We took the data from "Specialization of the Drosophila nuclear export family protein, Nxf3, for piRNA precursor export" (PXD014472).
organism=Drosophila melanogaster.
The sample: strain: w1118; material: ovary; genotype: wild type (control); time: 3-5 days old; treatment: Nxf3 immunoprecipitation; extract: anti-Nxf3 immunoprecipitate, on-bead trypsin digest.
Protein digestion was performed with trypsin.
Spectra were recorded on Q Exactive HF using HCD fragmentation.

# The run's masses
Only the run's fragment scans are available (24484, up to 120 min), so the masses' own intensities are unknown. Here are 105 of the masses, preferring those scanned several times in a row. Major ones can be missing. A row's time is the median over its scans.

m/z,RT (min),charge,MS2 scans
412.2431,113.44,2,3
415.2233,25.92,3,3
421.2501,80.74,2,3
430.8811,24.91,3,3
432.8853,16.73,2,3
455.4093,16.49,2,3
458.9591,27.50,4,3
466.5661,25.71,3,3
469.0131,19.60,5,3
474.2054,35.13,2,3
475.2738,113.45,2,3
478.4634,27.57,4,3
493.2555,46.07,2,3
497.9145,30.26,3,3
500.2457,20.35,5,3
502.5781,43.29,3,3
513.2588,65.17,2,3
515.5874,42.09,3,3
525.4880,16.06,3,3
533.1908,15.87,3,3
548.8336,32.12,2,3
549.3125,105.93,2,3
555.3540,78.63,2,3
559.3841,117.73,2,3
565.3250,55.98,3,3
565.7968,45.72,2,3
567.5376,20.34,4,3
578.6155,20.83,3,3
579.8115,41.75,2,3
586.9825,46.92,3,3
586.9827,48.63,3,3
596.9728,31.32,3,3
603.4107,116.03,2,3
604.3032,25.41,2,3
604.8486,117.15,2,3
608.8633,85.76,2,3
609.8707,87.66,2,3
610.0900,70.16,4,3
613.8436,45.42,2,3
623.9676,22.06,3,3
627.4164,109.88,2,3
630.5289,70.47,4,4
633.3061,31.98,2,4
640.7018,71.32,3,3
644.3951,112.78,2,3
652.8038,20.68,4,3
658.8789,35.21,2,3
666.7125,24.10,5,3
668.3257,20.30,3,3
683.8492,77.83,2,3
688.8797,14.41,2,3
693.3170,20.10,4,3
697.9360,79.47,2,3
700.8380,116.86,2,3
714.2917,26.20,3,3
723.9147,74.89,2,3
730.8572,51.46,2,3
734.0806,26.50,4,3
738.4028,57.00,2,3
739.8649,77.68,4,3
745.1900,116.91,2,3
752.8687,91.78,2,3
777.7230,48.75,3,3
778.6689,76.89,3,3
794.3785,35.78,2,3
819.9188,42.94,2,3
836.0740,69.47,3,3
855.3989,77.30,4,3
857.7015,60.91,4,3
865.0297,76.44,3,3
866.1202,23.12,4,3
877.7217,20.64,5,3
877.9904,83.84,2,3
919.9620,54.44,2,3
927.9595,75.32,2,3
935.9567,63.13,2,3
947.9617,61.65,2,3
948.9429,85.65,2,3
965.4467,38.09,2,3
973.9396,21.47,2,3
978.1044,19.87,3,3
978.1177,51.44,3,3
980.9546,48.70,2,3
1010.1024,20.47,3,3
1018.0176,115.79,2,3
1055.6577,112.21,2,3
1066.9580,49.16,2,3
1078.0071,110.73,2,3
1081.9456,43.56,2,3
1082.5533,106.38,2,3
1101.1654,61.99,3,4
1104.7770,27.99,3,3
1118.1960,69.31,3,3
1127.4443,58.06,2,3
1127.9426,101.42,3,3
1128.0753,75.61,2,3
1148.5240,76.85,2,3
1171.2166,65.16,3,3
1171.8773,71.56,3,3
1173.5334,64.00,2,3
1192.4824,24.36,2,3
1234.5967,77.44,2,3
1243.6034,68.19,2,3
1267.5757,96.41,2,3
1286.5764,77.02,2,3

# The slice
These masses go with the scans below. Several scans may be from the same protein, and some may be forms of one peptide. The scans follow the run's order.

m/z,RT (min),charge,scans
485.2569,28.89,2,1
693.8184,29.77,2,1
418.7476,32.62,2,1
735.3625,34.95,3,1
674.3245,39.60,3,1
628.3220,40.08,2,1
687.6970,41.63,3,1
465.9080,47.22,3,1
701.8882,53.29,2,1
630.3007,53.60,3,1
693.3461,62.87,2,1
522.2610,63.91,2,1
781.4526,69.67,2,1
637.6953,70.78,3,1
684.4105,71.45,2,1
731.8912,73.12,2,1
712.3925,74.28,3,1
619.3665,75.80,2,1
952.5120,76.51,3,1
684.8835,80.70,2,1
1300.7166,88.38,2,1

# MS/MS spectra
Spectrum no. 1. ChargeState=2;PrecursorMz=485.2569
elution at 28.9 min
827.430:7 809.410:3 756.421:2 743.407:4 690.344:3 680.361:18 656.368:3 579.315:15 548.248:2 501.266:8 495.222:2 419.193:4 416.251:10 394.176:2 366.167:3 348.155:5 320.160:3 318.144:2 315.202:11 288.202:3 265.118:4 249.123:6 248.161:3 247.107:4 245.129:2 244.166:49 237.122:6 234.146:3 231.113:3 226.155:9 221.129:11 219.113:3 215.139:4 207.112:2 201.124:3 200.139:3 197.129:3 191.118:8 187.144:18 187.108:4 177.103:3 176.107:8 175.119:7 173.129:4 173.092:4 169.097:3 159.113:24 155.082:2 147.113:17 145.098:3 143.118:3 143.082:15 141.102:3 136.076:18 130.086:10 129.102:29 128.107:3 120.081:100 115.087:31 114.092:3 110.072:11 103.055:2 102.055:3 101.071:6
Best hit: AAFTYTAPK (prob. 99%)
Annotated peaks: 115.09 = a2 | 120.08 = immonium F | 129.10 = y1-H2O | 130.09 = y1-NH3 | 136.08 = immonium Y | 141.10 = internal-AP-CO | 143.08 = b2 | 145.10 = internal-TA-CO | 147.11 = y1 | 155.08 = internal-TA-H2O | 169.10 = internal-AP | 173.09 = internal-TA | 191.12 = internal-AF-CO | 219.11 = internal-AF | 221.13 = internal-FT-CO | 226.16 = y2-H2O | 231.11 = internal-FT-H2O | 237.12 = internal-TY-CO | 244.17 = y2 | 247.11 = internal-TY-H2O | 249.12 = internal-FT | 265.12 = internal-TY | 315.20 = y3 | 320.16 = internal-AFT | 348.16 = internal-TYT-H2O | 366.17 = internal-TYT | 416.25 = y4 | 579.32 = y5 | 680.36 = y6 | 827.43 = y7

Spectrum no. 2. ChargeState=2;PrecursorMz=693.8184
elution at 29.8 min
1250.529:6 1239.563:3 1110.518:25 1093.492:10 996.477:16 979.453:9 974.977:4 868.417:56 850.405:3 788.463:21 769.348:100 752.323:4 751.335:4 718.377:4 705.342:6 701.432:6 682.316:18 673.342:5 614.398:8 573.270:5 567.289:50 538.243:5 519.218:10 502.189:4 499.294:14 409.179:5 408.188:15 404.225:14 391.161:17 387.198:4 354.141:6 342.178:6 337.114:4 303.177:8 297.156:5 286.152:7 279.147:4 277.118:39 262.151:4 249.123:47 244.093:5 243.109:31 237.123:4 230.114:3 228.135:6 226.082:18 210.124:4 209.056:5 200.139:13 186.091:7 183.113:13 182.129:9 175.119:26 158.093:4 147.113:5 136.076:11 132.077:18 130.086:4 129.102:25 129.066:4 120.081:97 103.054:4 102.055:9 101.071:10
Best hit: FENQVSDYTQR (prob. 99%)
Annotated peaks: 101.07 = immonium Q | 102.06 = immonium E | 120.08 = immonium F | 136.08 = immonium Y | 158.09 = y1-NH3 | 175.12 = y1 | 200.14 = internal-QV-CO | 226.08 = internal-EN-H2O | 228.14 = internal-QV | 230.11 = internal-TQ | 243.11 = internal-NQ | 244.09 = internal-EN | 249.12 = a2 | 277.12 = b2 | 286.15 = y2-NH3 | 303.18 = y2 | 342.18 = internal-NQV | 387.20 = y3-NH3 | 391.16 = b3 | 404.23 = y3 | 502.19 = b4-NH3 | 519.22 = b4 | 567.29 = y4 | 682.32 = y5 | 751.34 = y6-H2O | 752.32 = y6-NH3 | 769.35 = y6 | 850.41 = y7-H2O | 868.42 = y7 | 979.45 = y8-NH3 | 996.48 = y8 | 1093.49 = y9-NH3 | 1110.52 = y9 | 1239.56 = y10

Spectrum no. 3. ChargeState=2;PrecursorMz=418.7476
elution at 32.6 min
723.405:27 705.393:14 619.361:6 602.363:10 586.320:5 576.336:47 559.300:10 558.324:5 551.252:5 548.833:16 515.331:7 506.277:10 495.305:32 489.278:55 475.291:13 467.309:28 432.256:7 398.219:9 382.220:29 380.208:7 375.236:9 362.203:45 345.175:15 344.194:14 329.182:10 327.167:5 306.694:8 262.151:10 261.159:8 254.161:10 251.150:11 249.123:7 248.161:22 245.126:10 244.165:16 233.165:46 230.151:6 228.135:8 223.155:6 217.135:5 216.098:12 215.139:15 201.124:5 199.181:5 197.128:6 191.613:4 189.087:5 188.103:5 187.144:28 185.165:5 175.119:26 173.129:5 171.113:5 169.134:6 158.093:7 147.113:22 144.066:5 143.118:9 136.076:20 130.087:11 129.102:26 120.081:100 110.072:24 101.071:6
Best hit: IFTINTK (prob. 99%)
Annotated peaks: 120.08 = immonium F | 129.10 = y1-H2O | 130.09 = y1-NH3 | 147.11 = y1 | 187.14 = internal-TI-CO | 188.10 = internal-NT-CO | 197.13 = internal-TI-H2O | 215.14 = internal-TI | 216.10 = internal-NT | 228.14 = internal-IN | 230.15 = y2-H2O | 233.17 = a2 | 248.16 = y2 | 249.12 = internal-FT | 261.16 = b2 | 329.18 = internal-TIN | 344.19 = b3-H2O | 345.18 = y3-NH3 | 362.20 = b3 | 475.29 = b4 | 558.32 = y5-H2O | 576.34 = y5 | 705.39 = y6-H2O | 723.41 = y6

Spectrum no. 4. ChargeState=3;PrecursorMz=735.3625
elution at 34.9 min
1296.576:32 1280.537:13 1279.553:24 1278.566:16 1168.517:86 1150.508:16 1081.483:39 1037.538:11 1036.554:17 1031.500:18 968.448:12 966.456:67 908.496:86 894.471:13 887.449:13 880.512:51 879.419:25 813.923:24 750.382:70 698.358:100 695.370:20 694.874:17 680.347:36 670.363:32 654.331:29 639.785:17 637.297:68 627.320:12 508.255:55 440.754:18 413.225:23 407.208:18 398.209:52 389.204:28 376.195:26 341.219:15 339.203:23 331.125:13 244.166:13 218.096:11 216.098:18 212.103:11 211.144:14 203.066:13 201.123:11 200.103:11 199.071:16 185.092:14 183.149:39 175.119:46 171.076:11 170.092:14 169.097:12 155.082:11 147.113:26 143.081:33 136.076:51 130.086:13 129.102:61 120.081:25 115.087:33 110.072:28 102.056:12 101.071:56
Best hit: AAGGRPSTPIQSDSELETTMR (prob. 99%)
Annotated peaks: 101.07 = immonium Q | 102.06 = immonium E | 115.09 = a2 | 143.08 = b2 | 175.12 = y1 | 183.15 = internal-PI-CO | 185.09 = internal-PS | 200.10 = b3 | 203.07 = internal-SD | 211.14 = internal-PI | 216.10 = internal-QS | 331.13 = internal-QSD | 339.20 = internal-PIQ | 398.21 = b9++ | 407.21 = y3 | 413.23 = b5 | 508.26 = y4 | 637.30 = y5 | 639.79 = y11-H2O++ | 670.36 = a8 | 680.35 = b8-H2O | 698.36 = b8 | 750.38 = y6 | 879.42 = y7 | 908.50 = b10 | 966.46 = y8 | 1031.50 = y19++ | 1036.55 = b11 | 1081.48 = y9 | 1150.51 = y10-H2O | 1168.52 = y10 | 1278.57 = y11-H2O | 1279.55 = y11-NH3 | 1296.58 = y11

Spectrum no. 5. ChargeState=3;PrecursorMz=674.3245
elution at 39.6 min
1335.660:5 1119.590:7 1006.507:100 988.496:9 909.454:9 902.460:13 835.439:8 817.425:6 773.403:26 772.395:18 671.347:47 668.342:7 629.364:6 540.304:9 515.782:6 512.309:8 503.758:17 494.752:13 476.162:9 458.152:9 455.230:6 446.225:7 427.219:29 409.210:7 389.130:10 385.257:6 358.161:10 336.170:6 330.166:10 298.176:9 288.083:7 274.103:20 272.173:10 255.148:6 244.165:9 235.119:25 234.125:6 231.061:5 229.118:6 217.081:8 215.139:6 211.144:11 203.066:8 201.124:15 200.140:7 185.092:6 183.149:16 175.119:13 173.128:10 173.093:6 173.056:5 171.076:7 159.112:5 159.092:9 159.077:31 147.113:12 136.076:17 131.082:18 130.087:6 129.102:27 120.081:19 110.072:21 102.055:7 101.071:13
Best hit: TGDDSPLSEIPHTPTSNPR (prob. 99%)
Annotated peaks: 102.06 = immonium E | 110.07 = immonium H | 131.08 = a2 | 159.08 = b2 | 173.06 = internal-GD | 173.13 = internal-LS-CO | 175.12 = y1 | 183.15 = internal-PL-CO | 185.09 = internal-SP | 201.12 = internal-LS | 203.07 = internal-DS | 211.14 = internal-PL | 217.08 = internal-SE | 231.06 = internal-DD | 235.12 = internal-PH | 255.15 = y2-NH3 | 272.17 = y2 | 274.10 = b3 | 288.08 = internal-GDD | 298.18 = internal-SPL | 330.17 = internal-LSE | 389.13 = b4 | 427.22 = internal-PLSE | 446.23 = y8-H2O++ | 455.23 = y8++ | 458.15 = b5-H2O | 476.16 = b5 | 494.75 = y9-H2O++ | 503.76 = y9++ | 540.30 = internal-PLSEI | 668.34 = y12++ | 671.35 = y6 | 772.40 = y7 | 773.40 = y14++ | 909.45 = y8 | 988.50 = y9-H2O | 1006.51 = y9 | 1119.59 = y10 | 1335.66 = y12

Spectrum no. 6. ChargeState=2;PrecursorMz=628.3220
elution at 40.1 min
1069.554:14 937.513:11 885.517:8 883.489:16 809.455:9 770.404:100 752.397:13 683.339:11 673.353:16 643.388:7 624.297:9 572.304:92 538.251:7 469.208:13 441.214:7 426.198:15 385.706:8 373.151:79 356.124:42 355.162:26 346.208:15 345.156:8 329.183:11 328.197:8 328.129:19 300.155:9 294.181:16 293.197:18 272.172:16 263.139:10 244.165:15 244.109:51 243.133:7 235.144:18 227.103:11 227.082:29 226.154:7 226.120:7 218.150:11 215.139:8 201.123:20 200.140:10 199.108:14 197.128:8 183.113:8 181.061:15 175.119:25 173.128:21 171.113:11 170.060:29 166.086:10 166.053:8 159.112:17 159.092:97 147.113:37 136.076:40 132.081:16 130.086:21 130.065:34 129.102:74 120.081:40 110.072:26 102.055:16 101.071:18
Best hit: WGELPTPEQAK (prob. 99%)
Annotated peaks: 101.07 = immonium Q | 102.06 = immonium E | 129.10 = y1-H2O | 130.09 = y1-NH3 | 147.11 = y1 | 159.09 = immonium W | 171.11 = internal-PT-CO | 199.11 = internal-PT | 200.14 = y2-H2O | 201.12 = y2-NH3 | 215.14 = internal-EL-CO | 218.15 = y2 | 227.10 = internal-PE | 243.13 = internal-EL | 244.11 = b2 | 300.16 = internal-GEL | 328.20 = y3-H2O | 329.18 = y3-NH3 | 345.16 = a3 | 346.21 = y3 | 355.16 = internal-PEQ | 373.15 = b3 | 385.71 = y7++ | 426.20 = internal-PEQA | 572.30 = y5 | 624.30 = internal-PTPEQA | 673.35 = y6 | 752.40 = y7-H2O | 770.40 = y7 | 883.49 = y8 | 1069.55 = y10

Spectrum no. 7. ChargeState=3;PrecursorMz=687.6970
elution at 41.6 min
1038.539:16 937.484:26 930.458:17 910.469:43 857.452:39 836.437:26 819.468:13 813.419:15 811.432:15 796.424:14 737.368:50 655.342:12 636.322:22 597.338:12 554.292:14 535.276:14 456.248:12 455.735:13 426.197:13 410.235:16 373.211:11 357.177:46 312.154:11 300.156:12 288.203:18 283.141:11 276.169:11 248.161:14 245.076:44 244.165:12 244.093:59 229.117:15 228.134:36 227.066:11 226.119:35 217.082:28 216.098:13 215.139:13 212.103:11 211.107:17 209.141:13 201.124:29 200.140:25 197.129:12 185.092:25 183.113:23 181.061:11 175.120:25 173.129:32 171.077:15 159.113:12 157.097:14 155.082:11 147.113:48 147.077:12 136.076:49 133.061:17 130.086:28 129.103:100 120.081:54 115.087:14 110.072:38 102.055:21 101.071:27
Best hit: DQIKPDVNLTTVTTSEATK (prob. 99%)
Annotated peaks: 101.07 = immonium Q | 102.06 = immonium E | 129.10 = y1-H2O | 130.09 = y1-NH3 | 147.11 = y1 | 216.10 = a2 | 227.07 = b2-NH3 | 244.09 = b2 | 248.16 = y2 | 312.15 = internal-PDV | 357.18 = b3 | 426.20 = internal-PDVN | 455.74 = b8++ | 535.28 = y5 | 554.29 = b10-NH3++ | 636.32 = y6 | 737.37 = y7 | 796.42 = b7 | 836.44 = y8 | 910.47 = b8 | 937.48 = y9 | 1038.54 = y10

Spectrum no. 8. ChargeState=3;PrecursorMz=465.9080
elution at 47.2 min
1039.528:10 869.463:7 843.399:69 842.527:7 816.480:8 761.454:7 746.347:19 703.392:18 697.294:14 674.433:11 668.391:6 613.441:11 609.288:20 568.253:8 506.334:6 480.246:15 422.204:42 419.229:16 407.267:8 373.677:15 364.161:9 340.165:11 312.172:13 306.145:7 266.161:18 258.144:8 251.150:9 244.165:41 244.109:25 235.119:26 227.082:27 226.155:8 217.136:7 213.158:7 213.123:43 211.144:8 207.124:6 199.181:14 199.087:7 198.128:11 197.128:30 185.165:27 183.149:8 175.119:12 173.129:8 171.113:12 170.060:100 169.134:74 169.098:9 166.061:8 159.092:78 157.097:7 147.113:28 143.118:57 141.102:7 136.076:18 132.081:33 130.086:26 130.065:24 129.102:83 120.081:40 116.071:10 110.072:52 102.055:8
Best hit: WGIPVPHEGFEK (prob. 99%)
Annotated peaks: 102.06 = immonium E | 110.07 = immonium H | 120.08 = immonium F | 129.10 = y1-H2O | 130.09 = y1-NH3 | 147.11 = y1 | 159.09 = immonium W | 244.11 = b2 | 258.14 = y2-H2O | 364.16 = internal-PHE | 373.68 = y6++ | 407.27 = internal-IPVP | 422.20 = y7++ | 480.25 = y4 | 568.25 = internal-PHEGF | 609.29 = y5 | 697.29 = internal-PHEGFE | 746.35 = y6 | 843.40 = y7 | 1039.53 = y9

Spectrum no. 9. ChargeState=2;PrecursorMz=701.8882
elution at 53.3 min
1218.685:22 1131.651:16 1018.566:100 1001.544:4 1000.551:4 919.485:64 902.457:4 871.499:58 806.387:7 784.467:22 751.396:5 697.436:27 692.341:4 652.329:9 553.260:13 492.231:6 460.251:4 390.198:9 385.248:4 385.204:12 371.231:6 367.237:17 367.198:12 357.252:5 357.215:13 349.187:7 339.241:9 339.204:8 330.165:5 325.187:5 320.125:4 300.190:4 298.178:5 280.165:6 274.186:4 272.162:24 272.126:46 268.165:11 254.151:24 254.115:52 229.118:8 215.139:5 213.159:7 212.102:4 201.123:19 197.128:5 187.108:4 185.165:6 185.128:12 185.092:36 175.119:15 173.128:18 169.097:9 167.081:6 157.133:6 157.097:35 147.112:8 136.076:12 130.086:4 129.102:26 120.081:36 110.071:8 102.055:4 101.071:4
Best hit: SPSIFSSPNLVVR (prob. 99%)
Annotated peaks: 120.08 = immonium F | 157.10 = a2 | 167.08 = b2-H2O | 173.13 = internal-SI-CO | 175.12 = y1 | 185.09 = b2 | 185.17 = internal-LV-CO | 201.12 = internal-SI | 212.10 = internal-PN | 213.16 = internal-LV | 254.12 = b3-H2O | 272.13 = b3 | 274.19 = y2 | 280.17 = internal-PSI-H2O | 298.18 = internal-PSI | 325.19 = internal-PNL | 357.22 = a4 | 367.20 = b4-H2O | 385.20 = b4 | 697.44 = y6 | 784.47 = y7 | 871.50 = y8 | 1000.55 = y9-H2O | 1001.54 = y9-NH3 | 1018.57 = y9 | 1131.65 = y10 | 1218.69 = y11

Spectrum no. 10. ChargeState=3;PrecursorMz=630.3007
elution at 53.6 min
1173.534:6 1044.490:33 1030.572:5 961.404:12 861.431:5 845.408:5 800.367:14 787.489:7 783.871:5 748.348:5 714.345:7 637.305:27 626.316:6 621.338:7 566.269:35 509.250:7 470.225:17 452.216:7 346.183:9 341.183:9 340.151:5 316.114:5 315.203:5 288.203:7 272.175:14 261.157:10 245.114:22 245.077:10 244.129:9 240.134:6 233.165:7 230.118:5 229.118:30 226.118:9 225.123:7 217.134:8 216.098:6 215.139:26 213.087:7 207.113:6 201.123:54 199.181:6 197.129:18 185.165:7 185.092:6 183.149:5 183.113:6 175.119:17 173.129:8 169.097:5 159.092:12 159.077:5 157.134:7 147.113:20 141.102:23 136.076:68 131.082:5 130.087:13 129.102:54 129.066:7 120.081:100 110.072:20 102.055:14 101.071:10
Best hit: DLFPDKEPFYAGYGNR (prob. 99%)
Annotated peaks: 101.07 = internal-AG-CO | 102.06 = immonium E | 120.08 = immonium F | 129.07 = internal-AG | 136.08 = immonium Y | 175.12 = y1 | 185.09 = internal-PD-CO | 201.12 = a2 | 213.09 = internal-PD | 229.12 = b2 | 244.13 = internal-DK | 341.18 = internal-PDK | 346.18 = y3 | 470.23 = internal-PDKE | 509.25 = y4 | 566.27 = y5 | 637.31 = y6 | 714.35 = internal-PDKEPF | 748.35 = y13-H2O++ | 800.37 = y7 | 845.41 = b7 | 1044.49 = y9 | 1173.53 = y10

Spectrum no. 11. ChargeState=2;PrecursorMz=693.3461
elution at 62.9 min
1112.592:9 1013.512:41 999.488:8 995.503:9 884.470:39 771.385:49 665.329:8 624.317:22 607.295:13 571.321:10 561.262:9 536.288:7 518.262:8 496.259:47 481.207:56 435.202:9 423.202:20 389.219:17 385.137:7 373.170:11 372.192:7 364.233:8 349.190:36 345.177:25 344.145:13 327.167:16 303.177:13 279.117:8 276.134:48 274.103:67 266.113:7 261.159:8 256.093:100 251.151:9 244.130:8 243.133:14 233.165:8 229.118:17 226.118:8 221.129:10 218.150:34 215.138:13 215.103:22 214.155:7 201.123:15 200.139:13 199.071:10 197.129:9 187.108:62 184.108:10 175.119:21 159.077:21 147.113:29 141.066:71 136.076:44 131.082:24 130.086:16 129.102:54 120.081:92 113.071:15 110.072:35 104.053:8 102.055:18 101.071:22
Best hit: GTDVELFQFMAK (prob. 99%)
Annotated peaks: 101.07 = immonium Q | 102.06 = immonium E | 104.05 = immonium M | 120.08 = immonium F | 129.10 = y1-H2O | 130.09 = y1-NH3 | 131.08 = a2 | 141.07 = b2-H2O | 147.11 = y1 | 159.08 = b2 | 187.11 = internal-DV-CO | 200.14 = y2-H2O | 201.12 = y2-NH3 | 215.10 = internal-DV | 215.14 = internal-EL-CO | 218.15 = y2 | 229.12 = internal-VE | 233.17 = internal-LF-CO | 243.13 = internal-EL | 256.09 = b3-H2O | 261.16 = internal-LF | 274.10 = b3 | 276.13 = internal-FQ | 279.12 = internal-FM | 344.15 = internal-DVE | 345.18 = a4 | 349.19 = y3 | 373.17 = b4 | 389.22 = internal-LFQ | 423.20 = internal-FQF | 496.26 = y4 | 518.26 = internal-ELFQ | 536.29 = internal-LFQF | 607.30 = y5-NH3 | 624.32 = y5 | 771.39 = y6 | 884.47 = y7 | 995.50 = y8-H2O | 1013.51 = y8

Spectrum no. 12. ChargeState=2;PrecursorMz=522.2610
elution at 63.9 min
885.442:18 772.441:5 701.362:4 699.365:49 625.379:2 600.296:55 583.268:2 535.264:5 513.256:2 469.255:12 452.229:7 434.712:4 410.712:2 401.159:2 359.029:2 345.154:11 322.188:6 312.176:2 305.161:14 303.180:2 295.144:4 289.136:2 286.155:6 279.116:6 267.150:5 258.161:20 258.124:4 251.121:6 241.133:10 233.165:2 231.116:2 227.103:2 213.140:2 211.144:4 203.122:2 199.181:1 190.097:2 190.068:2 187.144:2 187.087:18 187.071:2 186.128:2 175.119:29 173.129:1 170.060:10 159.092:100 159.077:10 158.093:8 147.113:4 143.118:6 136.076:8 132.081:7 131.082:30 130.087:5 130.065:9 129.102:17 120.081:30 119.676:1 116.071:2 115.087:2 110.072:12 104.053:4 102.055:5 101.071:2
Best hit: SAWVMFFR (prob. 99%)
Annotated peaks: 104.05 = immonium M | 120.08 = immonium F | 131.08 = a2 | 158.09 = y1-NH3 | 159.08 = b2 | 159.09 = immonium W | 175.12 = y1 | 203.12 = internal-VM-CO | 231.12 = internal-VM | 251.12 = internal-MF-CO | 258.12 = internal-AW | 258.16 = internal-WV-CO | 267.15 = internal-FF-CO | 279.12 = internal-MF | 286.16 = internal-WV | 295.14 = internal-FF | 305.16 = y2-NH3 | 322.19 = y2 | 345.15 = b3 | 434.71 = y6-NH3++ | 452.23 = y3-NH3 | 469.26 = y3 | 513.26 = prec-H2O++ | 583.27 = y4-NH3 | 600.30 = y4 | 699.37 = y5 | 885.44 = y6

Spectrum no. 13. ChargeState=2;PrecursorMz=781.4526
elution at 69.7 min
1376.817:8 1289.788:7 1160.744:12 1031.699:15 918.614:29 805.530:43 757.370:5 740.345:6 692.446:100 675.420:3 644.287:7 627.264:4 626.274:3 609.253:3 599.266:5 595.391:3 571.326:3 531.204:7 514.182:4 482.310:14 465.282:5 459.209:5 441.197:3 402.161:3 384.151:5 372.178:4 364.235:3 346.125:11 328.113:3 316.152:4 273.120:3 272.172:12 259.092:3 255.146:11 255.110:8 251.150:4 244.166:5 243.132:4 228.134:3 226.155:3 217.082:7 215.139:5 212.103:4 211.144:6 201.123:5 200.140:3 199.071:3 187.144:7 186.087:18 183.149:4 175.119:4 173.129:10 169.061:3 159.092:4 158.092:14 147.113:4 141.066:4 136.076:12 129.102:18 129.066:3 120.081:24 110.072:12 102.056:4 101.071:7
Best hit: NASEELLLPLPLPR (prob. 99%)
Annotated peaks: 102.06 = immonium E | 158.09 = a2 | 169.06 = b2-NH3 | 175.12 = y1 | 183.15 = internal-LP-CO | 186.09 = b2 | 199.07 = internal-SE-H2O | 211.14 = internal-LP | 215.14 = internal-EL-CO | 217.08 = internal-SE | 243.13 = internal-EL | 255.11 = b3-H2O | 255.15 = y2-NH3 | 259.09 = internal-EE | 272.17 = y2 | 273.12 = b3 | 328.11 = internal-SEE-H2O | 346.13 = internal-SEE | 372.18 = internal-EEL | 384.15 = b4-H2O | 402.16 = b4 | 459.21 = internal-SEEL | 465.28 = y4-NH3 | 482.31 = y4 | 514.18 = b5-NH3 | 531.20 = b5 | 595.39 = y5 | 626.27 = b6-H2O | 627.26 = b6-NH3 | 644.29 = b6 | 675.42 = y6-NH3 | 692.45 = y6 | 740.35 = b7-NH3 | 757.37 = b7 | 805.53 = y7 | 918.61 = y8 | 1031.70 = y9 | 1160.74 = y10 | 1289.79 = y11 | 1376.82 = y12

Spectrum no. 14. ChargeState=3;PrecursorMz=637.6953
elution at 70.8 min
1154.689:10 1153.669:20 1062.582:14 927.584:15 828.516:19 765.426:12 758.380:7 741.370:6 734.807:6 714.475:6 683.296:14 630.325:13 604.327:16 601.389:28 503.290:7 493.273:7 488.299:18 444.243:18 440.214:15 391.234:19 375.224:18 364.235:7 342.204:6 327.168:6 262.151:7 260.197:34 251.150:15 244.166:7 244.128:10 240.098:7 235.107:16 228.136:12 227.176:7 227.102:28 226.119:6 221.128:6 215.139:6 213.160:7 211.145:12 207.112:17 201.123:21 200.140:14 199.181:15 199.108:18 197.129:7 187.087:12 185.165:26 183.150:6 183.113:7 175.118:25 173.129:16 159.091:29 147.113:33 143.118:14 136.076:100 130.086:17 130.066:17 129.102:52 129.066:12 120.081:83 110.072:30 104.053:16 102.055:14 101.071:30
Best hit: DKTVWQPEVNILLDLK (prob. 99%)
Annotated peaks: 101.07 = immonium Q | 102.06 = immonium E | 129.10 = y1-H2O | 130.09 = y1-NH3 | 147.11 = y1 | 159.09 = immonium W | 226.12 = b2-H2O | 227.10 = b2-NH3 | 244.13 = b2 | 260.20 = y2 | 327.17 = b3-H2O | 342.20 = internal-LLD | 375.22 = y3 | 440.21 = internal-PEVN | 444.24 = b4 | 601.39 = y5 | 630.33 = b5 | 714.48 = y6 | 758.38 = b6 | 828.52 = y7 | 927.58 = y8 | 1153.67 = y10

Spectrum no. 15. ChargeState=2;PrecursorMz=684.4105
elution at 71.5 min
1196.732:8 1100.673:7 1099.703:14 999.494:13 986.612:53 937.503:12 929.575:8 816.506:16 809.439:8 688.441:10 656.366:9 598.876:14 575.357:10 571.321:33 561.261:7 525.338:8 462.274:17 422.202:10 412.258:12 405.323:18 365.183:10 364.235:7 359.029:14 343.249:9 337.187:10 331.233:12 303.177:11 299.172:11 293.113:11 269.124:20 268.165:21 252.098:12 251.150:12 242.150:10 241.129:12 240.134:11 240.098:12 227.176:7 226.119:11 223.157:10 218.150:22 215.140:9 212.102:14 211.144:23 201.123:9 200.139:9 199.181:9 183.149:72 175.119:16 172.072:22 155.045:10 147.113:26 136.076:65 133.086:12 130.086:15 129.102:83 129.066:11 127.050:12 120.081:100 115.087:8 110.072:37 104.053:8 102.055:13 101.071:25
Best hit: GNPLGLQLLMLAK (prob. 99%)
Annotated peaks: 101.07 = immonium Q | 104.05 = immonium M | 129.10 = y1-H2O | 130.09 = y1-NH3 | 147.11 = y1 | 155.05 = b2-NH3 | 172.07 = b2 | 200.14 = y2-H2O | 201.12 = y2-NH3 | 218.15 = y2 | 241.13 = a3 | 252.10 = b3-NH3 | 268.17 = internal-PLG | 269.12 = b3 | 299.17 = internal-GLQ | 331.23 = y3 | 365.18 = b4-NH3 | 412.26 = internal-LGLQ | 422.20 = b5-NH3 | 462.27 = y4 | 575.36 = y5 | 598.88 = y11++ | 688.44 = y6 | 816.51 = y7 | 929.58 = y8 | 986.61 = y9 | 1099.70 = y10 | 1196.73 = y11

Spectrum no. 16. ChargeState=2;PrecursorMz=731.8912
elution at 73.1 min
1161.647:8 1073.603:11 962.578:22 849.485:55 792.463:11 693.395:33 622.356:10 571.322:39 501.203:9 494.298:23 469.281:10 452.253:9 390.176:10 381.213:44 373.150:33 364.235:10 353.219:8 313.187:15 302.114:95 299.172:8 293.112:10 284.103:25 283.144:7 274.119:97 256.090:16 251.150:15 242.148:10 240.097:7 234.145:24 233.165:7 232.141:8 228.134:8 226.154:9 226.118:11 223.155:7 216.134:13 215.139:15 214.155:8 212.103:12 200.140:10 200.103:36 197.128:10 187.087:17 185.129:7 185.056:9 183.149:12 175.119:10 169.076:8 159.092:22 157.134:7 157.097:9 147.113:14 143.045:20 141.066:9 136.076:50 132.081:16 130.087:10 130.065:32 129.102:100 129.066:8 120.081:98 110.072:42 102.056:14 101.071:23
Best hit: DWAQLGVAQLFSK (prob. 99%)
Annotated peaks: 101.07 = immonium Q | 120.08 = immonium F | 129.10 = y1-H2O | 130.09 = y1-NH3 | 147.11 = y1 | 157.10 = internal-GV | 159.09 = immonium W | 200.10 = internal-AQ | 214.16 = internal-QL-CO | 216.13 = y2-H2O | 228.13 = internal-GVA | 234.15 = y2 | 242.15 = internal-QL | 274.12 = a2 | 284.10 = b2-H2O | 299.17 = internal-QLG | 302.11 = b2 | 313.19 = internal-AQL | 373.15 = b3 | 381.21 = y3 | 494.30 = y4 | 622.36 = y5 | 693.40 = y6 | 792.46 = y7 | 849.49 = y8 | 1073.60 = y10-NH3

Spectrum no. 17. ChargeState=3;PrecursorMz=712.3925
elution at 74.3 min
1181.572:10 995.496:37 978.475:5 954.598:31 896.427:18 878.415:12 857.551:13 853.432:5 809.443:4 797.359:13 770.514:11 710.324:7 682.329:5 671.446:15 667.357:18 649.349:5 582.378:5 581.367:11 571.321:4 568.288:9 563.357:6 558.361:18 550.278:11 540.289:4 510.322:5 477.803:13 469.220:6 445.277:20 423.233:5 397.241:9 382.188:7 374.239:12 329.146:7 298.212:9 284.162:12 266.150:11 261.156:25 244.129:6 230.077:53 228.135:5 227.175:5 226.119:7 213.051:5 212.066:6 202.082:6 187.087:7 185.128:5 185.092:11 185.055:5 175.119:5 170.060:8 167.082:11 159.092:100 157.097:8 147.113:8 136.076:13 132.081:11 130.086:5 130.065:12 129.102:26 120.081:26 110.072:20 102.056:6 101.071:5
Best hit: DNVPFHSVVWPSVLLAINK (prob. 99%)
Annotated peaks: 110.07 = immonium H | 120.08 = immonium F | 129.10 = y1-H2O | 130.09 = y1-NH3 | 147.11 = y1 | 157.10 = internal-PS-CO | 159.09 = immonium W | 167.08 = internal-PS-H2O | 185.09 = internal-PS | 185.13 = internal-LA | 202.08 = a2 | 212.07 = b2-H2O | 213.05 = b2-NH3 | 227.18 = internal-LL | 228.14 = internal-IN | 230.08 = b2 | 244.13 = y2-NH3 | 261.16 = y2 | 266.15 = internal-PSV-H2O | 284.16 = internal-PSV | 298.21 = internal-LLA | 329.15 = b3 | 374.24 = y3 | 382.19 = internal-PFH | 397.24 = internal-PSVL | 423.23 = internal-HSVV | 445.28 = y4 | 469.22 = internal-PFHS | 477.80 = y9++ | 558.36 = y5 | 568.29 = internal-PFHSV | 581.37 = internal-PSVLLA | 667.36 = internal-PFHSVV | 671.45 = y6 | 682.33 = a6 | 710.32 = b6 | 770.51 = y7 | 797.36 = b7 | 857.55 = y8 | 878.42 = b8-H2O | 896.43 = b8 | 954.60 = y9 | 978.48 = b9-NH3 | 995.50 = b9 | 1181.57 = b10

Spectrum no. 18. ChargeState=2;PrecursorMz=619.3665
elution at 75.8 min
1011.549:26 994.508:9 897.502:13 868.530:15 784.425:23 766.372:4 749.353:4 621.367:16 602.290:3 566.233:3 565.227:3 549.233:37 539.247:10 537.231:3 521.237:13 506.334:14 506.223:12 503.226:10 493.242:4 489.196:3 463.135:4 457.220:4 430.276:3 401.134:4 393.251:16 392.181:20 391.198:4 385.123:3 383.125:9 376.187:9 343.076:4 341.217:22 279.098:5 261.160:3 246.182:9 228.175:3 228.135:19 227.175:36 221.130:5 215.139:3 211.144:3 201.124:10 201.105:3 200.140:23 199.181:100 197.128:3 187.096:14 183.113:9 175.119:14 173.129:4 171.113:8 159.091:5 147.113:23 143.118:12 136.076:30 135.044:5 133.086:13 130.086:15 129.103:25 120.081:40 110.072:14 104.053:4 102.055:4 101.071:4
Best hit: LLNLYDLFVK (prob. 99%)
Annotated peaks: 120.08 = immonium F | 129.10 = y1-H2O | 130.09 = y1-NH3 | 136.08 = immonium Y | 147.11 = y1 | 199.18 = a2 | 200.14 = internal-LN-CO | 227.18 = b2 | 228.14 = internal-LN | 246.18 = y2 | 261.16 = internal-LF | 279.10 = internal-YD | 341.22 = b3 | 376.19 = internal-DLF | 391.20 = internal-NLY | 392.18 = internal-LYD | 393.25 = y3 | 506.22 = internal-NLYD | 506.33 = y4 | 539.25 = internal-YDLF | 621.37 = y5 | 784.43 = y6 | 897.50 = y7 | 1011.55 = y8

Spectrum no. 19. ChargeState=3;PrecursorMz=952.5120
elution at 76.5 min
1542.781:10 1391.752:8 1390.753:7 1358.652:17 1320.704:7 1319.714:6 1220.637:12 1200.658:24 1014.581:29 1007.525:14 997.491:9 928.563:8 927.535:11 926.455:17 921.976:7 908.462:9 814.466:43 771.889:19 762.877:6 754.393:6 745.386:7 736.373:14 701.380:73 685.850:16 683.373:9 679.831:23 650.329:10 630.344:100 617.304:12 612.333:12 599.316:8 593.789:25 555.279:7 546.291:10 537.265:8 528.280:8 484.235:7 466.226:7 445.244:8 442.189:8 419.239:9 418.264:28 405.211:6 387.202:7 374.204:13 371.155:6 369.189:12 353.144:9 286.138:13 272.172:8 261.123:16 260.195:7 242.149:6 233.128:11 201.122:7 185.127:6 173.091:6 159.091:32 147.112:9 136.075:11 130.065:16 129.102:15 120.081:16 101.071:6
Best hit: ATPYLAGDKPSAADIAIWSLLAPDGTLK (prob. 99%)
Annotated peaks: 129.10 = y1-H2O | 136.08 = immonium Y | 147.11 = y1 | 159.09 = immonium W | 173.09 = b2 | 185.13 = internal-LA | 201.12 = y4-NH3++ | 233.13 = internal-PY-CO | 242.15 = a3 | 260.20 = y2 | 261.12 = internal-PY | 369.19 = internal-IWS-H2O | 371.16 = internal-PDGT | 374.20 = internal-PYL | 387.20 = internal-IWS | 405.21 = internal-YLAG | 418.26 = y4 | 442.19 = internal-PSAAD | 445.24 = internal-PYLA | 484.24 = internal-PDGTL | 528.28 = b5-H2O | 546.29 = b5 | 555.28 = internal-PSAADI | 599.32 = b6-H2O | 612.33 = y6-H2O | 630.34 = y6 | 679.83 = b14++ | 683.37 = y7-H2O | 701.38 = y7 | 736.37 = b15++ | 771.89 = b16++ | 814.47 = y8 | 997.49 = b10-NH3 | 1014.58 = y10 | 1200.66 = y11 | 1358.65 = b14 | 1542.78 = b16

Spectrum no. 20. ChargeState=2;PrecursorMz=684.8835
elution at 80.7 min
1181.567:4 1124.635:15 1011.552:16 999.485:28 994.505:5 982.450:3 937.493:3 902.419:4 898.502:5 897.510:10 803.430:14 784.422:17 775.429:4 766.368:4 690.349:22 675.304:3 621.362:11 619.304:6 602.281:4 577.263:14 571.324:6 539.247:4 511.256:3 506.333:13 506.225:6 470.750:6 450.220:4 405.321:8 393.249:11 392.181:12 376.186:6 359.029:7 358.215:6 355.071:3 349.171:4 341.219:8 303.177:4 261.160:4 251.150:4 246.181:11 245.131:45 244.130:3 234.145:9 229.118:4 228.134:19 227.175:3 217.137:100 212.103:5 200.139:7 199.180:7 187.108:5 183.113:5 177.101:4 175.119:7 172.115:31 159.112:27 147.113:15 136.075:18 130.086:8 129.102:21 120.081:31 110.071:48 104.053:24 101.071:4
Against scan 18, this peptide measures about 131.03 Da heavier. Shared peaks include that scan's y1, y2, y3, y4, y5, y6, y7 and y8. Shifted by that mass: scan 18's b2 to 358.22 (b3 here).
Best hit: MLLNLYDLFVK (prob. 99%)
Annotated peaks: 104.05 = immonium M | 120.08 = immonium F | 129.10 = y1-H2O | 130.09 = y1-NH3 | 136.08 = immonium Y | 147.11 = y1 | 199.18 = internal-LL-CO | 200.14 = internal-LN-CO | 217.14 = a2 | 227.18 = internal-LL | 228.13 = internal-LN | 229.12 = internal-DL | 245.13 = b2 | 246.18 = y2 | 261.16 = internal-LF | 341.22 = internal-LLN | 358.22 = b3 | 376.19 = internal-DLF | 392.18 = internal-LYD | 393.25 = y3 | 506.23 = internal-NLYD | 506.33 = y4 | 539.25 = internal-YDLF | 621.36 = y5 | 784.42 = y6 | 897.51 = y7 | 1011.55 = y8 | 1124.64 = y9

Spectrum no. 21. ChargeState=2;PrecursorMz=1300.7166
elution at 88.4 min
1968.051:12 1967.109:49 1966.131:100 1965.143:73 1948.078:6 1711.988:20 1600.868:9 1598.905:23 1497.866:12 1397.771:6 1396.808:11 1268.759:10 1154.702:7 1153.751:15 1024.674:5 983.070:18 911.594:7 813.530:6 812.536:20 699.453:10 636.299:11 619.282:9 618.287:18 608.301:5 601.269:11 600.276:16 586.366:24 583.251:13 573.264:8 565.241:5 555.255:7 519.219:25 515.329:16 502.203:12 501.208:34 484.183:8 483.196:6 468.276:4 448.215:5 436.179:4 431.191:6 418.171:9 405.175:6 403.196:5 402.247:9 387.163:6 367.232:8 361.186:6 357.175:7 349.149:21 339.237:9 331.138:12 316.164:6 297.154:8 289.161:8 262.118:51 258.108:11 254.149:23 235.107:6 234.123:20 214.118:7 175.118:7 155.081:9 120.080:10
Best hit: NFSSTVPGVITTQDELVLLALINR (prob. 99%)
Annotated peaks: 120.08 = immonium F | 155.08 = internal-PG | 175.12 = y1 | 234.12 = a2 | 235.11 = internal-FS | 254.15 = internal-VPG | 262.12 = b2 | 289.16 = y2 | 331.14 = b3-H2O | 349.15 = b3 | 367.23 = internal-PGVI | 402.25 = y3 | 418.17 = b4-H2O | 436.18 = b4 | 515.33 = y4 | 519.22 = b5-H2O | 586.37 = y5 | 608.30 = a6 | 618.29 = b6-H2O | 619.28 = b6-NH3 | 636.30 = b6 | 699.45 = y6 | 812.54 = y7 | 911.59 = y8 | 983.07 = y18++ | 1024.67 = y9 | 1268.76 = y11 | 1396.81 = y12 | 1497.87 = y13 | 1598.91 = y14 | 1711.99 = y15 | 1948.08 = y18-NH3 | 1965.14 = y18 | 1966.13 = y18 iso1

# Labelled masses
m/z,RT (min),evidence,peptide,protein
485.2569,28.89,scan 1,AAFTYTAPK,MetRS
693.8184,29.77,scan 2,FENQVSDYTQR,Lpin
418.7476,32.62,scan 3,IFTINTK,Lpin
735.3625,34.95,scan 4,AAGGRPSTPIQSDSELETTMR,Lpin
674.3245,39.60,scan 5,TGDDSPLSEIPHTPTSNPR,Lpin
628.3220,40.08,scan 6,WGELPTPEQAK,Lpin
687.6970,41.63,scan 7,DQIKPDVNLTTVTTSEATK,Lpin
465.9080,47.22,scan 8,WGIPVPHEGFEK,MetRS
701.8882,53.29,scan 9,SPSIFSSPNLVVR,Lpin
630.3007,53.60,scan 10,DLFPDKEPFYAGYGNR,Lpin
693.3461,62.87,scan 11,GTDVELFQFMAK,MetRS
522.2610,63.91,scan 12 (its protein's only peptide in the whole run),SAWVMFFR,Ldaf1 (rests on one peptide)
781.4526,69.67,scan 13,NASEELLLPLPLPR,Lpin
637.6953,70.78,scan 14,DKTVWQPEVNILLDLK,MetRS
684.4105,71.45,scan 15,GNPLGLQLLMLAK,MetRS
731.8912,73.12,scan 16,DWAQLGVAQLFSK,Lpin
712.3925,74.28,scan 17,DNVPFHSVVWPSVLLAINK,MetRS
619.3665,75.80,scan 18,LLNLYDLFVK,ScsbetaA
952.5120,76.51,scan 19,ATPYLAGDKPSAADIAIWSLLAPDGTLK,MetRS
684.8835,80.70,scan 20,MLLNLYDLFVK,ScsbetaA
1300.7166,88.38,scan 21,NFSSTVPGVITTQDELVLLALINR,MetRS

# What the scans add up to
- Scans 1, 8, 11, 14, 15, 17, 19 and 21: 8 peptides of Methionine--tRNA ligase, cytoplasmic (MetRS, A1ZBE9). These scans cover residues 8-20, 119-146, 231-239, 491-502, 535-565, 656-679 and 915-930 of its 1022 residues.
- Scans 2, 3, 4, 5, 6, 7, 9, 10, 13 and 16: 10 peptides of phosphatidate phosphatase (Lpin, Q8SXP0). These scans cover residues 131-144, 165-175, 250-268, 352-370, 397-417, 433-443, 594-606, 833-845, 919-934 and 951-957 of its 1089 residues.
- Scans 18 and 20: 2 peptides of Succinate--CoA ligase [ADP-forming] subunit beta, mitochondrial (ScsbetaA, Q95U38). These scans cover residues 224-234 of its 503 residues.